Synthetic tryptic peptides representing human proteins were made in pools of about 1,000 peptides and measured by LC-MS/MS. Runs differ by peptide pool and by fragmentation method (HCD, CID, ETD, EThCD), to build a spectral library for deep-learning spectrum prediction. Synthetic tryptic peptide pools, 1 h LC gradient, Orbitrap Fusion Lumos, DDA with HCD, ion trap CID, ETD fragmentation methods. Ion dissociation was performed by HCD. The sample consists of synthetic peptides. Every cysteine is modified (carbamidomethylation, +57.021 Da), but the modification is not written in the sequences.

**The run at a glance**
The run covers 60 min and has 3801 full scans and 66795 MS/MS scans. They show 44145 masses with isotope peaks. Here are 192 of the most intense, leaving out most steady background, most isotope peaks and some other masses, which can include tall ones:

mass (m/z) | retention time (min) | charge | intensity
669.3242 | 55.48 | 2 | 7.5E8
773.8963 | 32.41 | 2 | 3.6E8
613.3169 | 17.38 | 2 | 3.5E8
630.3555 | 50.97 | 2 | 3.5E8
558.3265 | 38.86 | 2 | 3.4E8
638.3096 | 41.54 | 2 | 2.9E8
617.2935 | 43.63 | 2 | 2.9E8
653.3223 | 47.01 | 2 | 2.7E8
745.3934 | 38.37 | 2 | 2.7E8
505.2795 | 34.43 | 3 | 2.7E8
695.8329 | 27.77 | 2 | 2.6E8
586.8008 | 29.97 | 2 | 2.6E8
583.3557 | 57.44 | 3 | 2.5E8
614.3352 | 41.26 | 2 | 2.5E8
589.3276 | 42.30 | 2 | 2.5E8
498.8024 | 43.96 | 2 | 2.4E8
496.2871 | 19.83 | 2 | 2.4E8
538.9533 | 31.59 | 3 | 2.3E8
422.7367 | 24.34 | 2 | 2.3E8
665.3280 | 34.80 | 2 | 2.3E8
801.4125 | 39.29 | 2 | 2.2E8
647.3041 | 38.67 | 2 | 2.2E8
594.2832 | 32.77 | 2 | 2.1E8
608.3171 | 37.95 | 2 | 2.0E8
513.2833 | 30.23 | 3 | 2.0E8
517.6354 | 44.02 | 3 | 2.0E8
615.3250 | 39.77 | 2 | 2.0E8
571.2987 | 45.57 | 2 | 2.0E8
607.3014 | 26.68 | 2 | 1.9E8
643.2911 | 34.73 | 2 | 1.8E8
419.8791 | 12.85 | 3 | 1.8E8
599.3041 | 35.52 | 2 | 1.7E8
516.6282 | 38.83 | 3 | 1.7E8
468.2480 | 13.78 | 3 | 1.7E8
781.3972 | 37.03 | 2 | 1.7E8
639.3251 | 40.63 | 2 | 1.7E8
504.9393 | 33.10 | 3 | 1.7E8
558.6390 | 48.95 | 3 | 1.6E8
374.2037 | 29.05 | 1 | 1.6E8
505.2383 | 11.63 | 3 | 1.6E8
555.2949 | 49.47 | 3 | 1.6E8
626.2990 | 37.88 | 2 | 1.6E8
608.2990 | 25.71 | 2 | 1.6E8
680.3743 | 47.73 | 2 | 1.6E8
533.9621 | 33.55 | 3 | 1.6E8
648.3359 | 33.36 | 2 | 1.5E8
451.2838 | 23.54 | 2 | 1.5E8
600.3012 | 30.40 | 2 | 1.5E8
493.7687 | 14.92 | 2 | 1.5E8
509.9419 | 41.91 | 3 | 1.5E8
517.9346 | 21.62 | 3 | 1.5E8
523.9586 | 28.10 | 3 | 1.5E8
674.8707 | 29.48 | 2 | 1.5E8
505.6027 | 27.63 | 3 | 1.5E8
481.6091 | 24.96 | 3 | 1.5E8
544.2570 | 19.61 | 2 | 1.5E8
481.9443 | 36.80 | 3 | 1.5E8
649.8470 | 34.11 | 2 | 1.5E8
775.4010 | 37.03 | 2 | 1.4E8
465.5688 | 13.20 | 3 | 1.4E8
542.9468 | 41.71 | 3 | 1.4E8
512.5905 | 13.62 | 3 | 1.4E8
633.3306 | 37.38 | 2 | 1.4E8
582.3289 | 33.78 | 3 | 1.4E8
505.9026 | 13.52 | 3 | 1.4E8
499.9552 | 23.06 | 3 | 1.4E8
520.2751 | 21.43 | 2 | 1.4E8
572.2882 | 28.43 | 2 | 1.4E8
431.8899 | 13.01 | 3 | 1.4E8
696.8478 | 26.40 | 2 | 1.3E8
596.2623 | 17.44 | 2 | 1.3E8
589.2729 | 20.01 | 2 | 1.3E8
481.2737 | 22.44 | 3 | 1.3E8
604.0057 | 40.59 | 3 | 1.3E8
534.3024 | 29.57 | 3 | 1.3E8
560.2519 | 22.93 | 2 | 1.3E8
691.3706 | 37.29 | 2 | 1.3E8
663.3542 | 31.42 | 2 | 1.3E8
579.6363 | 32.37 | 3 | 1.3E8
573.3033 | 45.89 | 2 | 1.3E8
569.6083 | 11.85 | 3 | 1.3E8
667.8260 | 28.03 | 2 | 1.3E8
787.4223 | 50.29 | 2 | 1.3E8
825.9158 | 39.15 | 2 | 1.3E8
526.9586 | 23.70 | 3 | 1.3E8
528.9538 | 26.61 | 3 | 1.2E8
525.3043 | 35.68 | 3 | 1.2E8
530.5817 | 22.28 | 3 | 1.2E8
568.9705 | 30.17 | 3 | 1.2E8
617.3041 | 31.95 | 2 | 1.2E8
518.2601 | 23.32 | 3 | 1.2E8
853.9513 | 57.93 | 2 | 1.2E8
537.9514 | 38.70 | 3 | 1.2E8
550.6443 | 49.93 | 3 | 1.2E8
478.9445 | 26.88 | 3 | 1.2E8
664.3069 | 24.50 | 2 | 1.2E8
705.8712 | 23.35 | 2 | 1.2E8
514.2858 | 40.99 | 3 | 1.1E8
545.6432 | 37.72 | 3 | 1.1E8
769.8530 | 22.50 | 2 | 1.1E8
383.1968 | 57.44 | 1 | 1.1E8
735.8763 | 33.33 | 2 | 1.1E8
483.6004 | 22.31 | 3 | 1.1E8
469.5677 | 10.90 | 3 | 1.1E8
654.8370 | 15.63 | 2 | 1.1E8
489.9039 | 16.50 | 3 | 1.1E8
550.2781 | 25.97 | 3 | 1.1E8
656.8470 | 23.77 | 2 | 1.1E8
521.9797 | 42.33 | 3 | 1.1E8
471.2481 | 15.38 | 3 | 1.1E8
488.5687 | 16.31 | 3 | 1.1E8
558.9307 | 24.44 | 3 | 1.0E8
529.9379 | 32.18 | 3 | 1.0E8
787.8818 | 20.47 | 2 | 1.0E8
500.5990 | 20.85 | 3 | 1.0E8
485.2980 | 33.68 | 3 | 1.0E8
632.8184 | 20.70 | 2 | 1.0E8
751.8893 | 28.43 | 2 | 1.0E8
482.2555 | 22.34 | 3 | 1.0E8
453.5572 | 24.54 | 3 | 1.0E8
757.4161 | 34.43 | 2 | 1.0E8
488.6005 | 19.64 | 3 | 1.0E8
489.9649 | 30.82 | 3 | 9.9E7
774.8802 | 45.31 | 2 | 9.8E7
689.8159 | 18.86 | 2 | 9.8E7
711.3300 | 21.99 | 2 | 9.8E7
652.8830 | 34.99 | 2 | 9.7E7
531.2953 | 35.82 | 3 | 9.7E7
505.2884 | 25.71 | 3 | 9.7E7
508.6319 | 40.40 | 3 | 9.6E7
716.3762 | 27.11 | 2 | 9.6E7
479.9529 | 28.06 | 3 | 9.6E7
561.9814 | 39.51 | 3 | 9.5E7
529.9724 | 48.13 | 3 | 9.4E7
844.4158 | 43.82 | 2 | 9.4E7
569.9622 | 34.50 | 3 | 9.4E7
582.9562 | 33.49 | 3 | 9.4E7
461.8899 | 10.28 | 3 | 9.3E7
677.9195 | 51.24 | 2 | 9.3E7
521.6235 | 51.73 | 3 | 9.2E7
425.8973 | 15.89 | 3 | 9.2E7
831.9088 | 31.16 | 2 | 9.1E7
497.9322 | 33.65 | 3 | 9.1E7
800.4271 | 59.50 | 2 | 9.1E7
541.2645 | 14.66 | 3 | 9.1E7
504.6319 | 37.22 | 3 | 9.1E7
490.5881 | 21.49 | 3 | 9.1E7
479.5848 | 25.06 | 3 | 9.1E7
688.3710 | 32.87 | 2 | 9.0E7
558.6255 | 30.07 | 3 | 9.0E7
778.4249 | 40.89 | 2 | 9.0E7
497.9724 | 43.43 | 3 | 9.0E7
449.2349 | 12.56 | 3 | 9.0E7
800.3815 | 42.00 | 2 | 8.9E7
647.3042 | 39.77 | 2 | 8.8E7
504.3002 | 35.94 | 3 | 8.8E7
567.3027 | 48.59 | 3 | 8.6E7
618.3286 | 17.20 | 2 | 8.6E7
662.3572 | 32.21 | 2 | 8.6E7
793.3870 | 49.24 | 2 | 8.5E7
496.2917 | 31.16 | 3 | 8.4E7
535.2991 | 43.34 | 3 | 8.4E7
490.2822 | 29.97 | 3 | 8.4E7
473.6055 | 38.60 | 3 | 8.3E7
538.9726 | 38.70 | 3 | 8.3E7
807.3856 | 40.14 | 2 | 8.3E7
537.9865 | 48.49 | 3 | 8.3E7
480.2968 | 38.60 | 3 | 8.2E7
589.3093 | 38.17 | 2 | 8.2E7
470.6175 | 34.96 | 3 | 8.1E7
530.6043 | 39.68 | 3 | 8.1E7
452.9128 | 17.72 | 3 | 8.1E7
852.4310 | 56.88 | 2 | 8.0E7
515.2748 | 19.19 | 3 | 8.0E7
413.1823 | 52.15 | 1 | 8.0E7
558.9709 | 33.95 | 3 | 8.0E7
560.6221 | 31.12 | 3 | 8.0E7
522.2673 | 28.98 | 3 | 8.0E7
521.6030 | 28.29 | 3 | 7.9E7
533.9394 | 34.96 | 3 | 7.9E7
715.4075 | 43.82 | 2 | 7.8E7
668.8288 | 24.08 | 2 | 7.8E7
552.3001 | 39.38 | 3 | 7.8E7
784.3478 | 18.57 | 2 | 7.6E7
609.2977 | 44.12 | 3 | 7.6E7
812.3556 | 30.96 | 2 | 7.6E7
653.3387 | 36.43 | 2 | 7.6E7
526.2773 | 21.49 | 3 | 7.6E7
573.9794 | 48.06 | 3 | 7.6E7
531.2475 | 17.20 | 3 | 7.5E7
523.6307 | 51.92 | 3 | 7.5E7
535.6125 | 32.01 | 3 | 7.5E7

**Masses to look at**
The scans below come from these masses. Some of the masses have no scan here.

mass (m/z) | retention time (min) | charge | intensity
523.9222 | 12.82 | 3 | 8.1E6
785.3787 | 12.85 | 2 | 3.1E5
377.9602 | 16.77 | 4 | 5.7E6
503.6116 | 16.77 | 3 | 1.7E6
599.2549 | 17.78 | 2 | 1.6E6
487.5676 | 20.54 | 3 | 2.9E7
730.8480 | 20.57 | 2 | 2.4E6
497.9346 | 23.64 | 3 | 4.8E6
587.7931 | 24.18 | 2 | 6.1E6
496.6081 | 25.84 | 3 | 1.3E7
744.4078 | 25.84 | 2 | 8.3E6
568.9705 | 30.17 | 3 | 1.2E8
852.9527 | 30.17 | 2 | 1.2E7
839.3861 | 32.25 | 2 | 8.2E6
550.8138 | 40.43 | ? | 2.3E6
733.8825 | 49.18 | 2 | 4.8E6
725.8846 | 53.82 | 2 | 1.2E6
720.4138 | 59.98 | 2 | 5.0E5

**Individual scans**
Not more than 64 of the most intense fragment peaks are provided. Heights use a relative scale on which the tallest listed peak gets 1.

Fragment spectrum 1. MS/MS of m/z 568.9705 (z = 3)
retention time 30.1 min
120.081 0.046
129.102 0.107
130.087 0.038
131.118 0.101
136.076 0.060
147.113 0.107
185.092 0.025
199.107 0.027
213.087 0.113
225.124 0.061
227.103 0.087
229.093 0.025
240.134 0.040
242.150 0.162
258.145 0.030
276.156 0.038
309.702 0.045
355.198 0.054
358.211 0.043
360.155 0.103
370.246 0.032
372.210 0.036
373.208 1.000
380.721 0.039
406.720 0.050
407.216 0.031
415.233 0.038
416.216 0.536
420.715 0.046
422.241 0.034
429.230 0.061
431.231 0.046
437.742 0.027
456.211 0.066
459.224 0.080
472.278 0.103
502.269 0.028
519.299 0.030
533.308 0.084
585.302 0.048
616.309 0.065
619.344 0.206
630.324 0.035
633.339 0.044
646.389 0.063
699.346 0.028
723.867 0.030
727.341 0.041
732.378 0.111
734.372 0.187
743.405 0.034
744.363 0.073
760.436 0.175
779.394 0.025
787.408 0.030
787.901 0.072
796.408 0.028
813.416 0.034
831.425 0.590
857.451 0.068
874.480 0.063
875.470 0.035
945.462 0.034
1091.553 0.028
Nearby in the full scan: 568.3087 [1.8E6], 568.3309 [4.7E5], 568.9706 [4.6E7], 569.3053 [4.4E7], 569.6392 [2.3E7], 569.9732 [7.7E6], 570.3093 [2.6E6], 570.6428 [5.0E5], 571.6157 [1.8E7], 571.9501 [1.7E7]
Assignment: LQKYINNPDFVPEK, probability 99%
Assigned peaks:
120.081 0.046 immonium F
129.102 0.107 y1-H2O
130.087 0.038 y1-NH3
131.118 0.101 ?
136.076 0.060 immonium Y
147.113 0.107 y1
185.092 0.025 int(PD-CO)
199.107 0.027 int(PE-CO)
213.087 0.113 int(PD)
225.124 0.061 b2-NH3
227.103 0.087 int(PE)
229.093 0.025 int(NN)
240.134 0.040 ?
242.150 0.162 b2
258.145 0.030 y2-H2O
276.156 0.038 y2
309.702 0.045 ?
355.198 0.054 y3-H2O
358.211 0.043 ?
360.155 0.103 int(PDF)
370.246 0.032 b3
372.210 0.036 b6-NH3++
373.208 1.000 y3
380.721 0.039 b6++
406.720 0.050 ?
407.216 0.031 y7-H2O++
415.233 0.038 ?
416.216 0.536 y7++
420.715 0.046 ?
422.241 0.034 ?
429.230 0.061 b7-NH3++
431.231 0.046 ?
437.742 0.027 b7++
456.211 0.066 ?
459.224 0.080 int(PDFV)
472.278 0.103 y4
502.269 0.028 ?
519.299 0.030 int(KYIN)
533.308 0.084 b4
585.302 0.048 ?
616.309 0.065 ?
619.344 0.206 y5
630.324 0.035 ?
633.339 0.044 ?
646.389 0.063 b5
699.346 0.028 ?
723.867 0.030 y12-NH3++
727.341 0.041 ?
732.378 0.111 y12++
734.372 0.187 y6
743.405 0.034 b6-NH3
744.363 0.073 ?
760.436 0.175 b6
779.394 0.025 ?
787.408 0.030 y13-H2O++
787.901 0.072 y13-NH3++
796.408 0.028 y13++
813.416 0.034 y7-H2O
831.425 0.590 y7
857.451 0.068 b7-NH3
874.480 0.063 b7
875.470 0.035 b7 isotope
945.462 0.034 y8
1091.553 0.028 ?

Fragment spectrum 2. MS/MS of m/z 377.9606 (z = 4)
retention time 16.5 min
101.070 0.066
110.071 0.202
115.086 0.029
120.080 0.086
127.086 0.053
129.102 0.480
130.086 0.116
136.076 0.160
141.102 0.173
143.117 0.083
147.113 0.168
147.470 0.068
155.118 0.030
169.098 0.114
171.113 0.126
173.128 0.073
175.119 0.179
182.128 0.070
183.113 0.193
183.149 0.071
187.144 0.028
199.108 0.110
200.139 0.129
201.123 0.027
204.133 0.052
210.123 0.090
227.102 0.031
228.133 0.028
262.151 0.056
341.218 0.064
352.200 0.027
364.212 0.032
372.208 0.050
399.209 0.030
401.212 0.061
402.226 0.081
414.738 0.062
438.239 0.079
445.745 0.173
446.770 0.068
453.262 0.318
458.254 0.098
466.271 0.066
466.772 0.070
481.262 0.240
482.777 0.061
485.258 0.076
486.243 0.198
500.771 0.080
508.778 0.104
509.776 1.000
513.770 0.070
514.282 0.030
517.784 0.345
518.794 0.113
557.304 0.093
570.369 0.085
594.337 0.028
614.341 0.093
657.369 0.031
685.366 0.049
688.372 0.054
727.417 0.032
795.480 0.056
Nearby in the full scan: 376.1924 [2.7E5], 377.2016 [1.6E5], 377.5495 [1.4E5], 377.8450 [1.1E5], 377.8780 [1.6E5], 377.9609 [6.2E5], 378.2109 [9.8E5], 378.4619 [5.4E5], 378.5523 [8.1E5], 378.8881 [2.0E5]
Assignment: QVPAPTSTLKSHSR, probability 99%
Assigned peaks:
101.070 0.066 a1
110.071 0.202 immonium H
115.086 0.029 ?
120.080 0.086 ?
127.086 0.053 ?
129.102 0.480 ?
130.086 0.116 ?
136.076 0.160 ?
141.102 0.173 ?
143.117 0.083 ?
147.113 0.168 ?
147.470 0.068 ?
155.118 0.030 ?
169.098 0.114 ?
171.113 0.126 ?
173.128 0.073 ?
175.119 0.179 y1
182.128 0.070 ?
183.113 0.193 ?
183.149 0.071 ?
187.144 0.028 ?
199.108 0.110 ?
200.139 0.129 a2
201.123 0.027 ?
204.133 0.052 ?
210.123 0.090 b2-H2O
227.102 0.031 ?
228.133 0.028 b2
262.151 0.056 y2
341.218 0.064 ?
352.200 0.027 ?
364.212 0.032 y6++
372.208 0.050 ?
399.209 0.030 y3
401.212 0.061 ?
402.226 0.081 ?
414.738 0.062 y7++
438.239 0.079 ?
445.745 0.173 ?
446.770 0.068 ?
453.262 0.318 ?
458.254 0.098 y8++
466.271 0.066 int(LKSH)
466.772 0.070 ?
481.262 0.240 ?
482.777 0.061 ?
485.258 0.076 ?
486.243 0.198 y4
500.771 0.080 ?
508.778 0.104 y9++
509.776 1.000 ?
513.770 0.070 ?
514.282 0.030 ?
517.784 0.345 ?
518.794 0.113 ?
557.304 0.093 y10++
570.369 0.085 ?
594.337 0.028 b6
614.341 0.093 y5
657.369 0.031 ?
685.366 0.049 ?
688.372 0.054 ?
727.417 0.032 y6
795.480 0.056 ?

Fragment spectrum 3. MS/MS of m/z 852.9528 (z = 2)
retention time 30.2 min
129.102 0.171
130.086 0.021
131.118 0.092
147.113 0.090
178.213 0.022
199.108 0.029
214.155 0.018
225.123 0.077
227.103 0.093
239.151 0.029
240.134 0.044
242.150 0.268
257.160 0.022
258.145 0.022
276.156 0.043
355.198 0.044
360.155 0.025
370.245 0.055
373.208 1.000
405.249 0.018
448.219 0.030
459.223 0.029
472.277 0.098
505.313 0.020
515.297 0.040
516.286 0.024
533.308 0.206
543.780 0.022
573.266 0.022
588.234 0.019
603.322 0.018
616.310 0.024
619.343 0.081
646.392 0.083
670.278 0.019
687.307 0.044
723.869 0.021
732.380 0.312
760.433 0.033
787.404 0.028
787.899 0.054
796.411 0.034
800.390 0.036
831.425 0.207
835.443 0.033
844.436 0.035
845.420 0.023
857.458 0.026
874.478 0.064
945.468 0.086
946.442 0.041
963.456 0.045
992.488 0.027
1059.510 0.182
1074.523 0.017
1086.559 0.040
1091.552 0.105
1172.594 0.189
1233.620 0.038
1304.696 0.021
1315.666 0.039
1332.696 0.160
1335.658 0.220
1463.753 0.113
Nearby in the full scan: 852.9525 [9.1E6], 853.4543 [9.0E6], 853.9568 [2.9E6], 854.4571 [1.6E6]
Same neutral mass as scan 1, at another charge and at about the same time. Recurring here: scan 1's y2, y3, y4, y5, y7, y8, y12++ and y13++.
Assignment: LQKYINNPDFVPEK, probability 99%
Assigned peaks:
129.102 0.171 y1-H2O
130.086 0.021 y1-NH3
131.118 0.092 ?
147.113 0.090 y1
178.213 0.022 ?
199.108 0.029 int(PE-CO)
214.155 0.018 a2
225.123 0.077 b2-NH3
227.103 0.093 int(PE)
239.151 0.029 ?
240.134 0.044 ?
242.150 0.268 b2
257.160 0.022 int(QK)
258.145 0.022 y2-H2O
276.156 0.043 y2
355.198 0.044 y3-H2O
360.155 0.025 int(PDF)
370.245 0.055 b3
373.208 1.000 y3
405.249 0.018 int(KYI)
448.219 0.030 ?
459.223 0.029 int(PDFV)
472.277 0.098 y4
505.313 0.020 a4
515.297 0.040 b4-H2O
516.286 0.024 b4-NH3
533.308 0.206 b4
543.780 0.022 b9++
573.266 0.022 ?
588.234 0.019 ?
603.322 0.018 ?
616.310 0.024 ?
619.343 0.081 y5
646.392 0.083 b5
670.278 0.019 ?
687.307 0.044 ?
723.869 0.021 y12-NH3++
732.380 0.312 y12++
760.433 0.033 b6
787.404 0.028 y13-H2O++
787.899 0.054 y13-NH3++
796.411 0.034 y13++
800.390 0.036 ?
831.425 0.207 y7
835.443 0.033 ?
844.436 0.035 precursor-NH3++
845.420 0.023 ?
857.458 0.026 b7-NH3
874.478 0.064 b7
945.468 0.086 y8
946.442 0.041 ?
963.456 0.045 ?
992.488 0.027 ?
1059.510 0.182 y9
1074.523 0.017 ?
1086.559 0.040 b9
1091.552 0.105 ?
1172.594 0.189 y10
1233.620 0.038 b10
1304.696 0.021 a11
1315.666 0.039 b11-NH3
1332.696 0.160 b11
1335.658 0.220 y11
1463.753 0.113 y12

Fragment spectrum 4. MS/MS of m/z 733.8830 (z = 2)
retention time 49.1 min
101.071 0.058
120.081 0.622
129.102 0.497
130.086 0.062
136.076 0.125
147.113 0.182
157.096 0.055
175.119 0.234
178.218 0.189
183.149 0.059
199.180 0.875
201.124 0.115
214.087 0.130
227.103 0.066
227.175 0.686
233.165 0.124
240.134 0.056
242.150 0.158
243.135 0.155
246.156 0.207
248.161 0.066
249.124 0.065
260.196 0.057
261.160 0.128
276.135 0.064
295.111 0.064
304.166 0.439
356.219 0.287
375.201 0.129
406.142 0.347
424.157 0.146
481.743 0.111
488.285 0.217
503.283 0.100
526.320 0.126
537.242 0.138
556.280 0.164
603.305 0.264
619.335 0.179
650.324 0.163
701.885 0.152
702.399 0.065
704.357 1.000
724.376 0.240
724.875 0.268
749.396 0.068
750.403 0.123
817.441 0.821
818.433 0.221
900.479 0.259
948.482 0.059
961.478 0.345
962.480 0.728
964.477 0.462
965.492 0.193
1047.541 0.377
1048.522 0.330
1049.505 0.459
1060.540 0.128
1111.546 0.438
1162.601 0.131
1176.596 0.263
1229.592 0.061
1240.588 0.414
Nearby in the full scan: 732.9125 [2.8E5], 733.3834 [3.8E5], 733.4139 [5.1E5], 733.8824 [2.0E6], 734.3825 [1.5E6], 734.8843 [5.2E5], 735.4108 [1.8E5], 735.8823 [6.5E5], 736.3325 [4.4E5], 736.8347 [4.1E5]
Assignment: LLEFM[+15.9949]ITDLEAR, probability 99%
Assigned peaks:
101.071 0.058 ?
120.081 0.622 immonium F
129.102 0.497 ?
130.086 0.062 ?
136.076 0.125 ?
147.113 0.182 ?
157.096 0.055 ?
175.119 0.234 y1
178.218 0.189 ?
183.149 0.059 ?
199.180 0.875 a2
201.124 0.115 ?
214.087 0.130 ?
227.103 0.066 ?
227.175 0.686 b2
233.165 0.124 ?
240.134 0.056 ?
242.150 0.158 ?
243.135 0.155 int(LE)
246.156 0.207 y2
248.161 0.066 ?
249.124 0.065 ?
260.196 0.057 ?
261.160 0.128 ?
276.135 0.064 ?
295.111 0.064 int(FM[+15.9949])
304.166 0.439 ?
356.219 0.287 b3
375.201 0.129 y3
406.142 0.347 int(EFM[+15.9949]-H2O)
424.157 0.146 int(EFM[+15.9949])
481.743 0.111 ?
488.285 0.217 y4
503.283 0.100 b4
526.320 0.126 ?
537.242 0.138 int(LEFM[+15.9949])
556.280 0.164 y9++
603.305 0.264 y5
619.335 0.179 ?
650.324 0.163 b5
701.885 0.152 precursor-CH4SO++
702.399 0.065 ?
704.357 1.000 y6
724.376 0.240 ?
724.875 0.268 precursor-H2O++
749.396 0.068 ?
750.403 0.123 ?
817.441 0.821 y7
818.433 0.221 y7 isotope
900.479 0.259 y8-CH4SO
948.482 0.059 ?
961.478 0.345 b8-H2O
962.480 0.728 ?
964.477 0.462 y8
965.492 0.193 y8 isotope
1047.541 0.377 y9-CH4SO
1048.522 0.330 ?
1049.505 0.459 ?
1060.540 0.128 ?
1111.546 0.438 y9
1162.601 0.131 ?
1176.596 0.263 y10-CH4SO
1229.592 0.061 ?
1240.588 0.414 y10

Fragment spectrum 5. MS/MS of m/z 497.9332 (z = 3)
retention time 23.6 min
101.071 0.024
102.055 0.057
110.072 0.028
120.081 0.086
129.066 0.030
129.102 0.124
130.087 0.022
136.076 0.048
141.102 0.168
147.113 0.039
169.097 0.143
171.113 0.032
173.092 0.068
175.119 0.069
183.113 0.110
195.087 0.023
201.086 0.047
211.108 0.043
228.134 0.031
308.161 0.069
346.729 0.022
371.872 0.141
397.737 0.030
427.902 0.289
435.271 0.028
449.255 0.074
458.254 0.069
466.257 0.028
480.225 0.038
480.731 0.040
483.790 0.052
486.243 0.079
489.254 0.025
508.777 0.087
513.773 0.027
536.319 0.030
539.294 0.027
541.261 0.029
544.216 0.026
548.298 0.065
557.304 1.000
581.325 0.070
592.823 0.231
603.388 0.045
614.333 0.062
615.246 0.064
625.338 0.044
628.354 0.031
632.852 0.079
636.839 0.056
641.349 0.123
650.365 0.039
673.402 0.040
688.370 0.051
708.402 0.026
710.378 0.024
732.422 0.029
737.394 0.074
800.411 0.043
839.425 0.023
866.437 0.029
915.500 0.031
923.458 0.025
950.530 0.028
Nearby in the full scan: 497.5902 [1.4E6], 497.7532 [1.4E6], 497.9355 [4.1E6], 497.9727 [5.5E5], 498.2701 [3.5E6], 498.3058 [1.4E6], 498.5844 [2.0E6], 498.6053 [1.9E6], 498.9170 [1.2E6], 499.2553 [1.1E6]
Against scan 2, this peptide measures about 17.04 Da lighter. Shared peaks include that scan's y1, y4, y5, y8++, y9++ and y10++.
Assignment: [-17.0265]-QVPAPTSTLKSHSR, probability 90%
Assigned peaks:
101.071 0.024 immonium Q
102.055 0.057 ?
110.072 0.028 immonium H
120.081 0.086 ?
129.066 0.030 ?
129.102 0.124 ?
130.087 0.022 ?
136.076 0.048 ?
141.102 0.168 int(PA-CO)
147.113 0.039 ?
169.097 0.143 int(PA)
171.113 0.032 ?
173.092 0.068 ?
175.119 0.069 y1
183.113 0.110 a2
195.087 0.023 ?
201.086 0.047 ?
211.108 0.043 b2
228.134 0.031 ?
308.161 0.069 b3
346.729 0.022 ?
371.872 0.141 ?
397.737 0.030 ?
427.902 0.289 y12+++
435.271 0.028 ?
449.255 0.074 ?
458.254 0.069 y8++
466.257 0.028 ?
480.225 0.038 ?
480.731 0.040 ?
483.790 0.052 ?
486.243 0.079 y4
489.254 0.025 ?
508.777 0.087 y9++
513.773 0.027 ?
536.319 0.030 ?
539.294 0.027 ?
541.261 0.029 ?
544.216 0.026 ?
548.298 0.065 y10-H2O++
557.304 1.000 y10++
581.325 0.070 ?
592.823 0.231 y11++
603.388 0.045 ?
614.333 0.062 y5
615.246 0.064 ?
625.338 0.044 ?
628.354 0.031 ?
632.852 0.079 ?
636.839 0.056 ?
641.349 0.123 y12++
650.365 0.039 ?
673.402 0.040 ?
688.370 0.051 ?
708.402 0.026 ?
710.378 0.024 ?
732.422 0.029 ?
737.394 0.074 ?
800.411 0.043 ?
839.425 0.023 ?
866.437 0.029 ?
915.500 0.031 y8
923.458 0.025 ?
950.530 0.028 ?

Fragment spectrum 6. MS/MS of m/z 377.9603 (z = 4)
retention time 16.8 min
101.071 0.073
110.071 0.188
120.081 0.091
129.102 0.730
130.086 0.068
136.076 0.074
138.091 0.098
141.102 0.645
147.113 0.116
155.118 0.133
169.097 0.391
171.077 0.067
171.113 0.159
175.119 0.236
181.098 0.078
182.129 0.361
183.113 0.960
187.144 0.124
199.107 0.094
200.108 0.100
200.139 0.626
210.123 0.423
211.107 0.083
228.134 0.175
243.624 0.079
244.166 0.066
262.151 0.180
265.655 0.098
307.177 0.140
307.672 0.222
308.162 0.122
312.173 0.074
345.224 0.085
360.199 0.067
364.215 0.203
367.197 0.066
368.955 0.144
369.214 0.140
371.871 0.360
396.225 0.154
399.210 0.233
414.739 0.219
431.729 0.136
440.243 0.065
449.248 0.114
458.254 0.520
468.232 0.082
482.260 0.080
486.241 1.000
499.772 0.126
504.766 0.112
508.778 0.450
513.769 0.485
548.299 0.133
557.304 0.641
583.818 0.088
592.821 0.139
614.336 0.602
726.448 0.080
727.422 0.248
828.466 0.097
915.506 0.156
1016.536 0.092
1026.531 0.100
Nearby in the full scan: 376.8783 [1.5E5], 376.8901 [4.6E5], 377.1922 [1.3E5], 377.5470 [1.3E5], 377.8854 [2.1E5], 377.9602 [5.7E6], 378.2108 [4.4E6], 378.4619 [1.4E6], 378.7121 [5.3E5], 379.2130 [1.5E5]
The same precursor as scan 2 and at about the same time. The peaks in common include scan 2's y4, y5, y6, y6++, y7++, y8++, y9++ and y10++.
Assignment: QVPAPTSTLKSHSR, probability 99%
Assigned peaks:
101.071 0.073 a1
110.071 0.188 immonium H
120.081 0.091 ?
129.102 0.730 ?
130.086 0.068 ?
136.076 0.074 ?
138.091 0.098 ?
141.102 0.645 int(PA-CO)
147.113 0.116 ?
155.118 0.133 ?
169.097 0.391 int(PA)
171.077 0.067 ?
171.113 0.159 int(PT-CO)
175.119 0.236 y1
181.098 0.078 int(PT-H2O)
182.129 0.361 ?
183.113 0.960 ?
187.144 0.124 ?
199.107 0.094 int(PT)
200.108 0.100 y3++
200.139 0.626 a2
210.123 0.423 b2-H2O
211.107 0.083 b2-NH3
228.134 0.175 b2
243.624 0.079 y4++
244.166 0.066 ?
262.151 0.180 y2
265.655 0.098 ?
307.177 0.140 b3-H2O
307.672 0.222 y5++
308.162 0.122 b3-NH3
312.173 0.074 ?
345.224 0.085 ?
360.199 0.067 ?
364.215 0.203 y6++
367.197 0.066 int(PAPT)
368.955 0.144 ?
369.214 0.140 ?
371.871 0.360 y10+++
396.225 0.154 b4
399.210 0.233 y3
414.739 0.219 y7++
431.729 0.136 ?
440.243 0.065 ?
449.248 0.114 y8-H2O++
458.254 0.520 y8++
468.232 0.082 y4-H2O
482.260 0.080 ?
486.241 1.000 y4
499.772 0.126 y9-H2O++
504.766 0.112 ?
508.778 0.450 y9++
513.769 0.485 ?
548.299 0.133 y10-H2O++
557.304 0.641 y10++
583.818 0.088 y11-H2O++
592.821 0.139 y11++
614.336 0.602 y5
726.448 0.080 ?
727.422 0.248 y6
828.466 0.097 y7
915.506 0.156 y8
1016.536 0.092 ?
1026.531 0.100 ?

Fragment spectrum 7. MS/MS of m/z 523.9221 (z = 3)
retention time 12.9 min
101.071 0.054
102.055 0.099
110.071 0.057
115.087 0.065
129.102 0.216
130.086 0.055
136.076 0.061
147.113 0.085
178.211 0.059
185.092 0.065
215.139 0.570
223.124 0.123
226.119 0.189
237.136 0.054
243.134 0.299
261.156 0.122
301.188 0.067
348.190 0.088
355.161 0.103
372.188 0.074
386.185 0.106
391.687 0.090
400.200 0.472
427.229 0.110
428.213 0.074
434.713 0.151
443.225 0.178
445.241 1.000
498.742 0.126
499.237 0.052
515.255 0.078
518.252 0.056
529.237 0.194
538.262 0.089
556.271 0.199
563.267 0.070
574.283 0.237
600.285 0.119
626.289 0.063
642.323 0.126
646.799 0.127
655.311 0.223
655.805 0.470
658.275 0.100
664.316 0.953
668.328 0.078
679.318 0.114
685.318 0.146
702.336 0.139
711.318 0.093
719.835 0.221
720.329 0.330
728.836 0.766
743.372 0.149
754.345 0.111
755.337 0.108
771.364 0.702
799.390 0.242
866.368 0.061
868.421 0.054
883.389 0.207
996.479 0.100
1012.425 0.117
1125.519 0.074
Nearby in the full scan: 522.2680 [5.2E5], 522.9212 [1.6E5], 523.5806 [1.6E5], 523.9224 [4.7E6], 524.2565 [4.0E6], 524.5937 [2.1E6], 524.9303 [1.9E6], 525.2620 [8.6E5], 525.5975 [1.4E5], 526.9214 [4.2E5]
Assignment: LEQRDEPQEPSNK, probability 99%
Assigned peaks:
101.071 0.054 immonium Q
102.055 0.099 immonium E
110.071 0.057 ?
115.087 0.065 ?
129.102 0.216 y1-H2O
130.086 0.055 y1-NH3
136.076 0.061 ?
147.113 0.085 y1
178.211 0.059 ?
185.092 0.065 int(PS)
215.139 0.570 a2
223.124 0.123 y4++
226.119 0.189 int(PQ)
237.136 0.054 ?
243.134 0.299 b2
261.156 0.122 y2
301.188 0.067 ?
348.190 0.088 y3
355.161 0.103 int(EPQ)
372.188 0.074 ?
386.185 0.106 b6++
391.687 0.090 y7-NH3++
400.200 0.472 y7++
427.229 0.110 y4-H2O
428.213 0.074 y4-NH3
434.713 0.151 b7++
443.225 0.178 ?
445.241 1.000 y4
498.742 0.126 b8++
499.237 0.052 b8++ isotope
515.255 0.078 ?
518.252 0.056 precursor-NH3+++
529.237 0.194 int(EQRD)
538.262 0.089 ?
556.271 0.199 y5-H2O
563.267 0.070 b9++
574.283 0.237 y5
600.285 0.119 y10++
626.289 0.063 ?
642.323 0.126 b5
646.799 0.127 b11-NH3++
655.311 0.223 b11++
655.805 0.470 y11-NH3++
658.275 0.100 ?
664.316 0.953 y11++
668.328 0.078 ?
679.318 0.114 ?
685.318 0.146 y6-NH3
702.336 0.139 y6
711.318 0.093 ?
719.835 0.221 y12-H2O++
720.329 0.330 y12-NH3++
728.836 0.766 y12++
743.372 0.149 a6
754.345 0.111 b6-NH3
755.337 0.108 b6-NH3 isotope
771.364 0.702 b6
799.390 0.242 y7
866.368 0.061 ?
868.421 0.054 b7
883.389 0.207 ?
996.479 0.100 b8
1012.425 0.117 ?
1125.519 0.074 b9

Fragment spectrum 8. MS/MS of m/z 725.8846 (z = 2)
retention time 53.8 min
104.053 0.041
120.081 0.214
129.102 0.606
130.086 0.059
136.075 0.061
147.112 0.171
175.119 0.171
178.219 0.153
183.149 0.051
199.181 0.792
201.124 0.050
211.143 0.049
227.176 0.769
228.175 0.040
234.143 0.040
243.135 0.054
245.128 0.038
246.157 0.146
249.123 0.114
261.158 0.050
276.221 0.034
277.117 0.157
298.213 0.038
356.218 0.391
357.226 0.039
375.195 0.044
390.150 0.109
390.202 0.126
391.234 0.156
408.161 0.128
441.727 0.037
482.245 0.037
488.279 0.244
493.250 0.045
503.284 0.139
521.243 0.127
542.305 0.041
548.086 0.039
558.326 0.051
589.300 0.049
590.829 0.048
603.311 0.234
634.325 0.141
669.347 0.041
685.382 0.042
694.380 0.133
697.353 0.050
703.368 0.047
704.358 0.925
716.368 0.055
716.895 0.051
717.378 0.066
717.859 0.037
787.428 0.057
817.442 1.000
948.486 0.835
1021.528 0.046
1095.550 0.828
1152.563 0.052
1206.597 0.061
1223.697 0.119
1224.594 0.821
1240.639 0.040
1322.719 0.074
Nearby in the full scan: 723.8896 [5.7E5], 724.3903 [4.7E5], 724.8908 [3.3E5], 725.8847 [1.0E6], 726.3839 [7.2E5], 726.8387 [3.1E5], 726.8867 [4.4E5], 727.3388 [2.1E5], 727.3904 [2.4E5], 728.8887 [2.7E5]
Compared with scan 4, the neutral mass is about 16.00 Da lighter. Recurring here: that scan's b4, y1, y2, y3, y4, y5, y6 and y7. Shifted by that mass: scan 4's b5 to 634.325, y8 to 948.486, y9 to 1095.550, y10 to 1224.594.
Assignment: LLEFMITDLEAR, probability 99%
Assigned peaks:
104.053 0.041 immonium M
120.081 0.214 immonium F
129.102 0.606 ?
130.086 0.059 ?
136.075 0.061 ?
147.112 0.171 ?
175.119 0.171 y1
178.219 0.153 ?
183.149 0.051 ?
199.181 0.792 a2
201.124 0.050 ?
211.143 0.049 ?
227.176 0.769 b2
228.175 0.040 b2 isotope
234.143 0.040 ?
243.135 0.054 int(LE)
245.128 0.038 int(MI)
246.157 0.146 y2
249.123 0.114 int(EF-CO)
261.158 0.050 ?
276.221 0.034 ?
277.117 0.157 int(EF)
298.213 0.038 ?
356.218 0.391 b3
357.226 0.039 b3 isotope
375.195 0.044 y3
390.150 0.109 int(EFM-H2O)
390.202 0.126 int(LEF)
391.234 0.156 ?
408.161 0.128 int(EFM)
441.727 0.037 ?
482.245 0.037 ?
488.279 0.244 y4
493.250 0.045 int(FMIT)
503.284 0.139 b4
521.243 0.127 int(LEFM)
542.305 0.041 ?
548.086 0.039 ?
558.326 0.051 ?
589.300 0.049 ?
590.829 0.048 ?
603.311 0.234 y5
634.325 0.141 b5
669.347 0.041 y11++
685.382 0.042 ?
694.380 0.133 ?
697.353 0.050 ?
703.368 0.047 ?
704.358 0.925 y6
716.368 0.055 ?
716.895 0.051 ?
717.378 0.066 precursor-NH3++
717.859 0.037 ?
787.428 0.057 ?
817.442 1.000 y7
948.486 0.835 y8
1021.528 0.046 ?
1095.550 0.828 y9
1152.563 0.052 ?
1206.597 0.061 ?
1223.697 0.119 ?
1224.594 0.821 y10
1240.639 0.040 ?
1322.719 0.074 ?

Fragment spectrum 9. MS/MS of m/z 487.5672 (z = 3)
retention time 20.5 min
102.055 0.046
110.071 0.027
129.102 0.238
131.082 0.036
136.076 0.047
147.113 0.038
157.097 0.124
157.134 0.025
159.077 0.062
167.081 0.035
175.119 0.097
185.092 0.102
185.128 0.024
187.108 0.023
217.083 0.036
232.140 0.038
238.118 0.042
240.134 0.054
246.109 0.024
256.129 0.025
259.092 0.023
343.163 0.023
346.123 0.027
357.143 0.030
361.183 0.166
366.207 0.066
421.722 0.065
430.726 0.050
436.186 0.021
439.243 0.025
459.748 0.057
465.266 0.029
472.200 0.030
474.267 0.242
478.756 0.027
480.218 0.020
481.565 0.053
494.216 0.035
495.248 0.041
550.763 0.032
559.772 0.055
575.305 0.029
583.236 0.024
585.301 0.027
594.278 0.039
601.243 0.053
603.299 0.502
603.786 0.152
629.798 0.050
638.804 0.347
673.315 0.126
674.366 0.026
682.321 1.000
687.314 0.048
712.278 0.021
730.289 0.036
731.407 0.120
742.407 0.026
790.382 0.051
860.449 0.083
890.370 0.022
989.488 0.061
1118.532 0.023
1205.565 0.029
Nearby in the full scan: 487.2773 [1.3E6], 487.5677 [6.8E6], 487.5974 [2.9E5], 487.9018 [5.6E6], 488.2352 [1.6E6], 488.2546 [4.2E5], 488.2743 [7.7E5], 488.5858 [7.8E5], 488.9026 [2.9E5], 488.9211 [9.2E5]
Assignment: PSASEEEKELGER, probability 99%
Assigned peaks:
102.055 0.046 immonium E
110.071 0.027 ?
129.102 0.238 ?
131.082 0.036 int(SA-CO)
136.076 0.047 ?
147.113 0.038 ?
157.097 0.124 a2
157.134 0.025 ?
159.077 0.062 int(SA)
167.081 0.035 b2-H2O
175.119 0.097 y1
185.092 0.102 b2
185.128 0.024 ?
187.108 0.023 ?
217.083 0.036 int(SE)
232.140 0.038 ?
238.118 0.042 b3-H2O
240.134 0.054 ?
246.109 0.024 int(SAS)
256.129 0.025 b3
259.092 0.023 int(EE)
343.163 0.023 b4
346.123 0.027 int(SEE)
357.143 0.030 ?
361.183 0.166 y3
366.207 0.066 y6++
421.722 0.065 y7-H2O++
430.726 0.050 y7++
436.186 0.021 ?
439.243 0.025 ?
459.748 0.057 ?
465.266 0.029 ?
472.200 0.030 b5
474.267 0.242 y4
478.756 0.027 ?
480.218 0.020 ?
481.565 0.053 precursor-H2O+++
494.216 0.035 b9++
495.248 0.041 y8++
550.763 0.032 b10++
559.772 0.055 y9++
575.305 0.029 ?
583.236 0.024 b6-H2O
585.301 0.027 y5-H2O
594.278 0.039 y10-H2O++
601.243 0.053 b6
603.299 0.502 ?
603.786 0.152 ?
629.798 0.050 y11-H2O++
638.804 0.347 y11++
673.315 0.126 y12-H2O++
674.366 0.026 ?
682.321 1.000 y12++
687.314 0.048 ?
712.278 0.021 b7-H2O
730.289 0.036 b7
731.407 0.120 y6
742.407 0.026 ?
790.382 0.051 ?
860.449 0.083 y7
890.370 0.022 ?
989.488 0.061 y8
1118.532 0.023 y9
1205.565 0.029 y10

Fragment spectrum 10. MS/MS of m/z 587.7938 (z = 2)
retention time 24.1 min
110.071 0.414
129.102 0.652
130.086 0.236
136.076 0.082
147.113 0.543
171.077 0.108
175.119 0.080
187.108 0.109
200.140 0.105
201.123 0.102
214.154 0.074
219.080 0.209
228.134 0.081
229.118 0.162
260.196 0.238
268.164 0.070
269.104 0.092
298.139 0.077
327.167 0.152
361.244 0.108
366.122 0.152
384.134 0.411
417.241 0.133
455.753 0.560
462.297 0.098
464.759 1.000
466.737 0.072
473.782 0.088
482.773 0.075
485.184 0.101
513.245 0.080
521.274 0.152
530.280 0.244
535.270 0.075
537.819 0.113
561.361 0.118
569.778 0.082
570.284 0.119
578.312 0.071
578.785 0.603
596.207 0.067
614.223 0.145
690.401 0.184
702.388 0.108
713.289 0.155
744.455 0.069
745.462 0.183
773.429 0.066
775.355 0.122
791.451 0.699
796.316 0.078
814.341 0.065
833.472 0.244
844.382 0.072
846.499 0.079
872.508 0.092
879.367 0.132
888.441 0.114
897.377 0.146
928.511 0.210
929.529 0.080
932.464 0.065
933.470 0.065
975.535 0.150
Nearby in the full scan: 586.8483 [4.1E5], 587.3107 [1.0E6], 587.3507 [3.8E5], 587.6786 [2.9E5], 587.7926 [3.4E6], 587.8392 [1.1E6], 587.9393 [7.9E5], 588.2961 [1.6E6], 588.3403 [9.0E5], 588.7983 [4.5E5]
Assignment: DMHTEVTTLK, probability 99%
Assigned peaks:
110.071 0.414 immonium H
129.102 0.652 y1-H2O
130.086 0.236 y1-NH3
136.076 0.082 ?
147.113 0.543 y1
171.077 0.108 ?
175.119 0.080 ?
187.108 0.109 ?
200.140 0.105 ?
201.123 0.102 int(VT)
214.154 0.074 ?
219.080 0.209 a2
228.134 0.081 ?
229.118 0.162 int(EV)
260.196 0.238 y2
268.164 0.070 ?
269.104 0.092 int(MH)
298.139 0.077 ?
327.167 0.152 ?
361.244 0.108 y3
366.122 0.152 b3-H2O
384.134 0.411 b3
417.241 0.133 ?
455.753 0.560 y8-H2O++
462.297 0.098 y4
464.759 1.000 y8++
466.737 0.072 ?
473.782 0.088 ?
482.773 0.075 ?
485.184 0.101 b4
513.245 0.080 ?
521.274 0.152 y9-H2O++
530.280 0.244 y9++
535.270 0.075 ?
537.819 0.113 ?
561.361 0.118 y5
569.778 0.082 ?
570.284 0.119 ?
578.312 0.071 ?
578.785 0.603 precursor-H2O++
596.207 0.067 b5-H2O
614.223 0.145 b5
690.401 0.184 y6
702.388 0.108 ?
713.289 0.155 b6
744.455 0.069 ?
745.462 0.183 ?
773.429 0.066 ?
775.355 0.122 ?
791.451 0.699 y7
796.316 0.078 ?
814.341 0.065 b7
833.472 0.244 ?
844.382 0.072 ?
846.499 0.079 ?
872.508 0.092 ?
879.367 0.132 ?
888.441 0.114 ?
897.377 0.146 b8-H2O
928.511 0.210 y8
929.529 0.080 y8 isotope
932.464 0.065 ?
933.470 0.065 ?
975.535 0.150 ?

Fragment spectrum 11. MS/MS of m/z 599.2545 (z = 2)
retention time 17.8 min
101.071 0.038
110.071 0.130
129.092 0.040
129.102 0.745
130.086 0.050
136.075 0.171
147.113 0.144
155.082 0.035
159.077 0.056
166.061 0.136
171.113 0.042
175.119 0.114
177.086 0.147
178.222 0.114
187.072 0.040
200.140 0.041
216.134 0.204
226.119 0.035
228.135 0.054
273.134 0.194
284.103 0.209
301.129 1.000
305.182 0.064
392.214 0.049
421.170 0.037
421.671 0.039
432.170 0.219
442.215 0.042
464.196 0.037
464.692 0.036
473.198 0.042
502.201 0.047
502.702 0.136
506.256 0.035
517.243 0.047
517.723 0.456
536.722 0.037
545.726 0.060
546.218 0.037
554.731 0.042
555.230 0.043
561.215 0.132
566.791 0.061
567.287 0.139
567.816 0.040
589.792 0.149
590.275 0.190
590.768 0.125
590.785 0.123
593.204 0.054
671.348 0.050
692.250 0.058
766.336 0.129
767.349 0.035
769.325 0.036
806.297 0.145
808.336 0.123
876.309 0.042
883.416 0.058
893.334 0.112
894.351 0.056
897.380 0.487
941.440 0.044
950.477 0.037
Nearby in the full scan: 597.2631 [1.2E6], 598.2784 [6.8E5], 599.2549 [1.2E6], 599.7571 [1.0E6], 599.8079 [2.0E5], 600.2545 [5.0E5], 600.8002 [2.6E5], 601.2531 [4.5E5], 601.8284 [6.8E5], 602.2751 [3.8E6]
Assignment: YHMEMNSKSA, probability 99%
Assigned peaks:
101.071 0.038 ?
110.071 0.130 immonium H
129.092 0.040 ?
129.102 0.745 ?
130.086 0.050 ?
136.075 0.171 immonium Y
147.113 0.144 ?
155.082 0.035 ?
159.077 0.056 y2-H2O
166.061 0.136 ?
171.113 0.042 ?
175.119 0.114 ?
177.086 0.147 y2
178.222 0.114 ?
187.072 0.040 ?
200.140 0.041 ?
216.134 0.204 int(SK)
226.119 0.035 ?
228.135 0.054 ?
273.134 0.194 a2
284.103 0.209 ?
301.129 1.000 b2
305.182 0.064 y3
392.214 0.049 y4
421.170 0.037 ?
421.671 0.039 ?
432.170 0.219 b3
442.215 0.042 ?
464.196 0.037 ?
464.692 0.036 ?
473.198 0.042 ?
502.201 0.047 ?
502.702 0.136 b8-NH3++
506.256 0.035 y5
517.243 0.047 ?
517.723 0.456 y9++
536.722 0.037 ?
545.726 0.060 b9-H2O++
546.218 0.037 b9-NH3++
554.731 0.042 b9++
555.230 0.043 b9++ isotope
561.215 0.132 b4
566.791 0.061 ?
567.287 0.139 ?
567.816 0.040 ?
589.792 0.149 ?
590.275 0.190 ?
590.768 0.125 ?
590.785 0.123 ?
593.204 0.054 ?
671.348 0.050 ?
692.250 0.058 b5
766.336 0.129 y7
767.349 0.035 y7 isotope
769.325 0.036 ?
806.297 0.145 b6
808.336 0.123 ?
876.309 0.042 b7-NH3
883.416 0.058 ?
893.334 0.112 b7
894.351 0.056 b7 isotope
897.380 0.487 y8
941.440 0.044 ?
950.477 0.037 ?

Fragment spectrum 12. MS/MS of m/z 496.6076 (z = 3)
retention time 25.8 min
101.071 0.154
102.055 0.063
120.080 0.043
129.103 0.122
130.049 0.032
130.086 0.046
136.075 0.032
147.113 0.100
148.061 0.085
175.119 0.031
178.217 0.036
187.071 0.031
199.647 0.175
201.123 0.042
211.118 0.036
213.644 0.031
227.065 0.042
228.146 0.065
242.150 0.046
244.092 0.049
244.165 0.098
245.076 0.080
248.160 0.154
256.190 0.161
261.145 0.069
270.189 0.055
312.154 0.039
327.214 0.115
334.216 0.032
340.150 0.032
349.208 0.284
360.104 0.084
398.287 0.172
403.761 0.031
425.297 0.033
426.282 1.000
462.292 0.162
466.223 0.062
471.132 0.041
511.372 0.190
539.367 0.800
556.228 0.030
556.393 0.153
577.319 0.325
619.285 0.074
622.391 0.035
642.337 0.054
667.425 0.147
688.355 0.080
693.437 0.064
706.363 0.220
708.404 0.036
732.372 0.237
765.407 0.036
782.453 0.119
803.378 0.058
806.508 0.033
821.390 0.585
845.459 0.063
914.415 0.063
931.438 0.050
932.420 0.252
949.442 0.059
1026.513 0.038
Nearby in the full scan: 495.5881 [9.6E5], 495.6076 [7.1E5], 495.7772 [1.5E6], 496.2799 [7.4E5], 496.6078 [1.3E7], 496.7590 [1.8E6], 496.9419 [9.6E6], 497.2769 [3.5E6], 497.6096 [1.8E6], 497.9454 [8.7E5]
Assignment: ARVVLQDEDITTK, probability 99%
Assigned peaks:
101.071 0.154 immonium Q
102.055 0.063 immonium E
120.080 0.043 ?
129.103 0.122 y1-H2O
130.049 0.032 ?
130.086 0.046 y1-NH3
136.075 0.032 ?
147.113 0.100 y1
148.061 0.085 ?
175.119 0.031 ?
178.217 0.036 ?
187.071 0.031 ?
199.647 0.175 ?
201.123 0.042 ?
211.118 0.036 b2-NH3
213.644 0.031 b4++
227.065 0.042 int(DE-H2O)
228.146 0.065 b2
242.150 0.046 int(LQ)
244.092 0.049 int(QD)
244.165 0.098 ?
245.076 0.080 int(DE)
248.160 0.154 y2
256.190 0.161 ?
261.145 0.069 ?
270.189 0.055 b5++
312.154 0.039 ?
327.214 0.115 b3
334.216 0.032 b6++
340.150 0.032 ?
349.208 0.284 y3
360.104 0.084 int(DED)
398.287 0.172 a4
403.761 0.031 ?
425.297 0.033 ?
426.282 1.000 b4
462.292 0.162 y4
466.223 0.062 y8-H2O++
471.132 0.041 ?
511.372 0.190 a5
539.367 0.800 b5
556.228 0.030 ?
556.393 0.153 ?
577.319 0.325 y5
619.285 0.074 ?
622.391 0.035 ?
642.337 0.054 ?
667.425 0.147 b6
688.355 0.080 y6-H2O
693.437 0.064 ?
706.363 0.220 y6
708.404 0.036 ?
732.372 0.237 ?
765.407 0.036 ?
782.453 0.119 b7
803.378 0.058 y7-H2O
806.508 0.033 ?
821.390 0.585 y7
845.459 0.063 ?
914.415 0.063 ?
931.438 0.050 y8-H2O
932.420 0.252 y8-NH3
949.442 0.059 y8
1026.513 0.038 b9

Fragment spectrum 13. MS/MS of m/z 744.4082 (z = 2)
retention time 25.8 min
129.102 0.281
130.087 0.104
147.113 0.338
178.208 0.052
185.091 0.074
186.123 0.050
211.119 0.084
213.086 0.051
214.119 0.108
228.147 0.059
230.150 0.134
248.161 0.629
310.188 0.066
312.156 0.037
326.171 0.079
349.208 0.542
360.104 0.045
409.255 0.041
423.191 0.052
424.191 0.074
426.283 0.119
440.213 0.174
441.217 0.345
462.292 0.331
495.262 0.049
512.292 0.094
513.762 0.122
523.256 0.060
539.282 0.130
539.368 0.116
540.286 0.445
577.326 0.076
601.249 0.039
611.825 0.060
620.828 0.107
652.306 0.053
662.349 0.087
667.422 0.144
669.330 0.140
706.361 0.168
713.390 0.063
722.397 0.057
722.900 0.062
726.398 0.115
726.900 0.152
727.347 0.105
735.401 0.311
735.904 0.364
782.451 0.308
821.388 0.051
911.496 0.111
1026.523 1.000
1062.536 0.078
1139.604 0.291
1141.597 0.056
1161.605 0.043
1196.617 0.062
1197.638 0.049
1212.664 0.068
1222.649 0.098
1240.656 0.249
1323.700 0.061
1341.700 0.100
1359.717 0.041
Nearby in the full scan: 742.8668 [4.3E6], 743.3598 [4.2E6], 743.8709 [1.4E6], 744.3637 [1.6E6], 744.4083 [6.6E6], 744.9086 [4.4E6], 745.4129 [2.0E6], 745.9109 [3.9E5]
The same neutral mass as scan 12, in a different charge state and at about the same time. Recurring here: scan 12's b9, y1, y2, y3, y4, y5, y6 and y7.
Assignment: ARVVLQDEDITTK, probability 99%
Assigned peaks:
129.102 0.281 y1-H2O
130.087 0.104 y1-NH3
147.113 0.338 y1
178.208 0.052 ?
185.091 0.074 ?
186.123 0.050 ?
211.119 0.084 b2-NH3
213.086 0.051 ?
214.119 0.108 ?
228.147 0.059 b2
230.150 0.134 y2-H2O
248.161 0.629 y2
310.188 0.066 b3-NH3
312.156 0.037 ?
326.171 0.079 ?
349.208 0.542 y3
360.104 0.045 int(DED)
409.255 0.041 b4-NH3
423.191 0.052 ?
424.191 0.074 ?
426.283 0.119 b4
440.213 0.174 ?
441.217 0.345 ?
462.292 0.331 y4
495.262 0.049 ?
512.292 0.094 ?
513.762 0.122 b9++
523.256 0.060 y9-NH3++
539.282 0.130 ?
539.368 0.116 b5
540.286 0.445 ?
577.326 0.076 y5
601.249 0.039 ?
611.825 0.060 b11-H2O++
620.828 0.107 b11++
652.306 0.053 ?
662.349 0.087 b12-H2O++
667.422 0.144 b6
669.330 0.140 ?
706.361 0.168 y6
713.390 0.063 ?
722.397 0.057 ?
722.900 0.062 ?
726.398 0.115 ?
726.900 0.152 ?
727.347 0.105 ?
735.401 0.311 precursor-H2O++
735.904 0.364 precursor-H2O++ isotope
782.451 0.308 b7
821.388 0.051 y7
911.496 0.111 b8
1026.523 1.000 b9
1062.536 0.078 y9
1139.604 0.291 b10
1141.597 0.056 ?
1161.605 0.043 y10
1196.617 0.062 ?
1197.638 0.049 ?
1212.664 0.068 a11
1222.649 0.098 b11-H2O
1240.656 0.249 b11
1323.700 0.061 b12-H2O
1341.700 0.100 b12
1359.717 0.041 ?

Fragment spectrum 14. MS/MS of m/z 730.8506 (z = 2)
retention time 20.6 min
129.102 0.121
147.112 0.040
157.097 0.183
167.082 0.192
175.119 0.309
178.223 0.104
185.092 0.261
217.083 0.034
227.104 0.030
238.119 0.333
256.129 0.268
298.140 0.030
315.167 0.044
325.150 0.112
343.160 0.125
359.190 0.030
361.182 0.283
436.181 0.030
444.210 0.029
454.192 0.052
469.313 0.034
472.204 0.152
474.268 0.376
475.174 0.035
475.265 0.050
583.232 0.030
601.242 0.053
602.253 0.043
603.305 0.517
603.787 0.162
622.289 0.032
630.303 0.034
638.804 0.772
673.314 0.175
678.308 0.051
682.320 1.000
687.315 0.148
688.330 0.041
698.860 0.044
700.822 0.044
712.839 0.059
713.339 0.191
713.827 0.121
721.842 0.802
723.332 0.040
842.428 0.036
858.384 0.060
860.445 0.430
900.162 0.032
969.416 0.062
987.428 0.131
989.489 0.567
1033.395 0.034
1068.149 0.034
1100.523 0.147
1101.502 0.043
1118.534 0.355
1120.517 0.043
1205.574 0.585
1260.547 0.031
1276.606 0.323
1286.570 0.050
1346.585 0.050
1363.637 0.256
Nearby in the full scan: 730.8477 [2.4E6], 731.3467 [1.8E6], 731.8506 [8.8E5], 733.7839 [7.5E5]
Same neutral mass as scan 9, at another charge and at about the same time. The peaks in common include that scan's y3, y4, y7, y8, y9, y10, y11++ and y12++.
Assignment: PSASEEEKELGER, probability 99%
Assigned peaks:
129.102 0.121 ?
147.112 0.040 ?
157.097 0.183 a2
167.082 0.192 b2-H2O
175.119 0.309 y1
178.223 0.104 ?
185.092 0.261 b2
217.083 0.034 int(SE)
227.104 0.030 ?
238.119 0.333 b3-H2O
256.129 0.268 b3
298.140 0.030 ?
315.167 0.044 a4
325.150 0.112 b4-H2O
343.160 0.125 b4
359.190 0.030 ?
361.182 0.283 y3
436.181 0.030 ?
444.210 0.029 a5
454.192 0.052 b5-H2O
469.313 0.034 ?
472.204 0.152 b5
474.268 0.376 y4
475.174 0.035 int(SEEE)
475.265 0.050 y4 isotope
583.232 0.030 b6-H2O
601.242 0.053 b6
602.253 0.043 b6 isotope
603.305 0.517 y5
603.787 0.162 ?
622.289 0.032 ?
630.303 0.034 ?
638.804 0.772 y11++
673.314 0.175 y12-H2O++
678.308 0.051 ?
682.320 1.000 y12++
687.315 0.148 ?
688.330 0.041 ?
698.860 0.044 ?
700.822 0.044 ?
712.839 0.059 ?
713.339 0.191 ?
713.827 0.121 ?
721.842 0.802 precursor-H2O++
723.332 0.040 ?
842.428 0.036 y7-H2O
858.384 0.060 b8
860.445 0.430 y7
900.162 0.032 ?
969.416 0.062 b9-H2O
987.428 0.131 b9
989.489 0.567 y8
1033.395 0.034 ?
1068.149 0.034 ?
1100.523 0.147 b10
1101.502 0.043 y9-NH3
1118.534 0.355 y9
1120.517 0.043 ?
1205.574 0.585 y10
1260.547 0.031 ?
1276.606 0.323 y11
1286.570 0.050 b12
1346.585 0.050 ?
1363.637 0.256 y12

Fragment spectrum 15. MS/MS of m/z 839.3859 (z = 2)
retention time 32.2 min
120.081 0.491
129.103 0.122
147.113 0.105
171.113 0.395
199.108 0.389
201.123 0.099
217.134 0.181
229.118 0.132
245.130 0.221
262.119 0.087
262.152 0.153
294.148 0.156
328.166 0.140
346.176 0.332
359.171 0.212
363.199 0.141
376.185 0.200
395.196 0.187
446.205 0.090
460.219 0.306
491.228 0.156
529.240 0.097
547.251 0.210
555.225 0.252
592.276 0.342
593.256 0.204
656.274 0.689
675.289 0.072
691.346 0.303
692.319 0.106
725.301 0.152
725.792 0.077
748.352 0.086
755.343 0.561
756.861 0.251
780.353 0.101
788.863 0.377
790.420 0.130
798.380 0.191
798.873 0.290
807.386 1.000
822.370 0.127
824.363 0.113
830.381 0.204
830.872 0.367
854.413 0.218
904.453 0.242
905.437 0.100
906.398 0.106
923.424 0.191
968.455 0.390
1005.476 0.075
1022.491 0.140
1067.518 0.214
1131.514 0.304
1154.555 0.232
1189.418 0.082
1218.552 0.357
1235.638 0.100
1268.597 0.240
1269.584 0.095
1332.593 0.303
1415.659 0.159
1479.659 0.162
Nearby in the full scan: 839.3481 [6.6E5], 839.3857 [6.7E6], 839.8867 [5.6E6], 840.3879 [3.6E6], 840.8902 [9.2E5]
Assignment: TPFNSYNVVTCTM[+15.9949]K, probability 99%
Assigned peaks:
120.081 0.491 immonium F
129.103 0.122 y1-H2O
147.113 0.105 y1
171.113 0.395 a2
199.108 0.389 b2
201.123 0.099 int(VT)
217.134 0.181 int(PF-CO)
229.118 0.132 ?
245.130 0.221 int(PF)
262.119 0.087 int(FN)
262.152 0.153 ?
294.148 0.156 y2
328.166 0.140 b3-H2O
346.176 0.332 b3
359.171 0.212 int(PFN)
363.199 0.141 ?
376.185 0.200 ?
395.196 0.187 y3
446.205 0.090 int(PFNS)
460.219 0.306 b4
491.228 0.156 y4-CH4SO
529.240 0.097 b5-H2O
547.251 0.210 b5
555.225 0.252 y4
592.276 0.342 y5-CH4SO
593.256 0.204 ?
656.274 0.689 y5
675.289 0.072 ?
691.346 0.303 y6-CH4SO
692.319 0.106 ?
725.301 0.152 ?
725.792 0.077 ?
748.352 0.086 ?
755.343 0.561 y6
756.861 0.251 y13-CH4SO++
780.353 0.101 y13-NH3++
788.863 0.377 y13++
790.420 0.130 y7-CH4SO
798.380 0.191 ?
798.873 0.290 ?
807.386 1.000 precursor-CH4SO++
822.370 0.127 ?
824.363 0.113 b7
830.381 0.204 precursor-H2O++
830.872 0.367 precursor-NH3++
854.413 0.218 y7
904.453 0.242 y8-CH4SO
905.437 0.100 ?
906.398 0.106 b8-NH3
923.424 0.191 b8
968.455 0.390 y8
1005.476 0.075 b9-NH3
1022.491 0.140 b9
1067.518 0.214 y9-CH4SO
1131.514 0.304 y9
1154.555 0.232 y10-CH4SO
1189.418 0.082 ?
1218.552 0.357 y10
1235.638 0.100 ?
1268.597 0.240 y11-CH4SO
1269.584 0.095 y11-CH4SO isotope
1332.593 0.303 y11
1415.659 0.159 y12-CH4SO
1479.659 0.162 y12

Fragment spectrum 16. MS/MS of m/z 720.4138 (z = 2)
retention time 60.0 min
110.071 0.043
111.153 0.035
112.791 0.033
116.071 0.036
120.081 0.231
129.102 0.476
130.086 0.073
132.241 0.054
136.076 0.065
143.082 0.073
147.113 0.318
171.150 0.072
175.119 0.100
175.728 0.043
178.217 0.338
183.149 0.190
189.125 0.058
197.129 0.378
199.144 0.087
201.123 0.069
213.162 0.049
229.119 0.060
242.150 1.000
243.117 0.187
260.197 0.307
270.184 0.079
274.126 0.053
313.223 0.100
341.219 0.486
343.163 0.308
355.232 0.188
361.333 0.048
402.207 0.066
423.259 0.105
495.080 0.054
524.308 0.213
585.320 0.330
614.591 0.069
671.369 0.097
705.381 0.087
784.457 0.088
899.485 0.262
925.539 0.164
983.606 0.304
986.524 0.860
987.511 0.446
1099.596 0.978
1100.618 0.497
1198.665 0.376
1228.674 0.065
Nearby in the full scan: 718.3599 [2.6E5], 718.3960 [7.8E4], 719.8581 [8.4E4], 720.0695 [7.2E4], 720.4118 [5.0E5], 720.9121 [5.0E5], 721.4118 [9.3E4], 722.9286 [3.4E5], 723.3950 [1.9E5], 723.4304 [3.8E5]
Assignment: no reliable match

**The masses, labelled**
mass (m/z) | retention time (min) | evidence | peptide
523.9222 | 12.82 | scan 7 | LEQRDEPQEPSNK
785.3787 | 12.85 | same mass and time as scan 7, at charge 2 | LEQRDEPQEPSNK
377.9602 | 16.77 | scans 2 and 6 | QVPAPTSTLKSHSR
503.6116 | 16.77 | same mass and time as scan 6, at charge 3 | QVPAPTSTLKSHSR
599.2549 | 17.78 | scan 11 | YHMEMNSKSA
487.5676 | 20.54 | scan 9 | PSASEEEKELGER
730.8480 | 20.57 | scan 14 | PSASEEEKELGER
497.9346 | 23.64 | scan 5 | [-17.0265]-QVPAPTSTLKSHSR
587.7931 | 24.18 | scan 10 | DMHTEVTTLK
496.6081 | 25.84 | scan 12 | ARVVLQDEDITTK
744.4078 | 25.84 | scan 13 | ARVVLQDEDITTK
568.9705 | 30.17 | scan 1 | LQKYINNPDFVPEK
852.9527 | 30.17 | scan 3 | LQKYINNPDFVPEK
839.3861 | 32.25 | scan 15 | TPFNSYNVVTCTM[+15.9949]K
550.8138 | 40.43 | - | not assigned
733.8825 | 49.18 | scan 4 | LLEFM[+15.9949]ITDLEAR
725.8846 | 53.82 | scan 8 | LLEFMITDLEAR
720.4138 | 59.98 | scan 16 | not assigned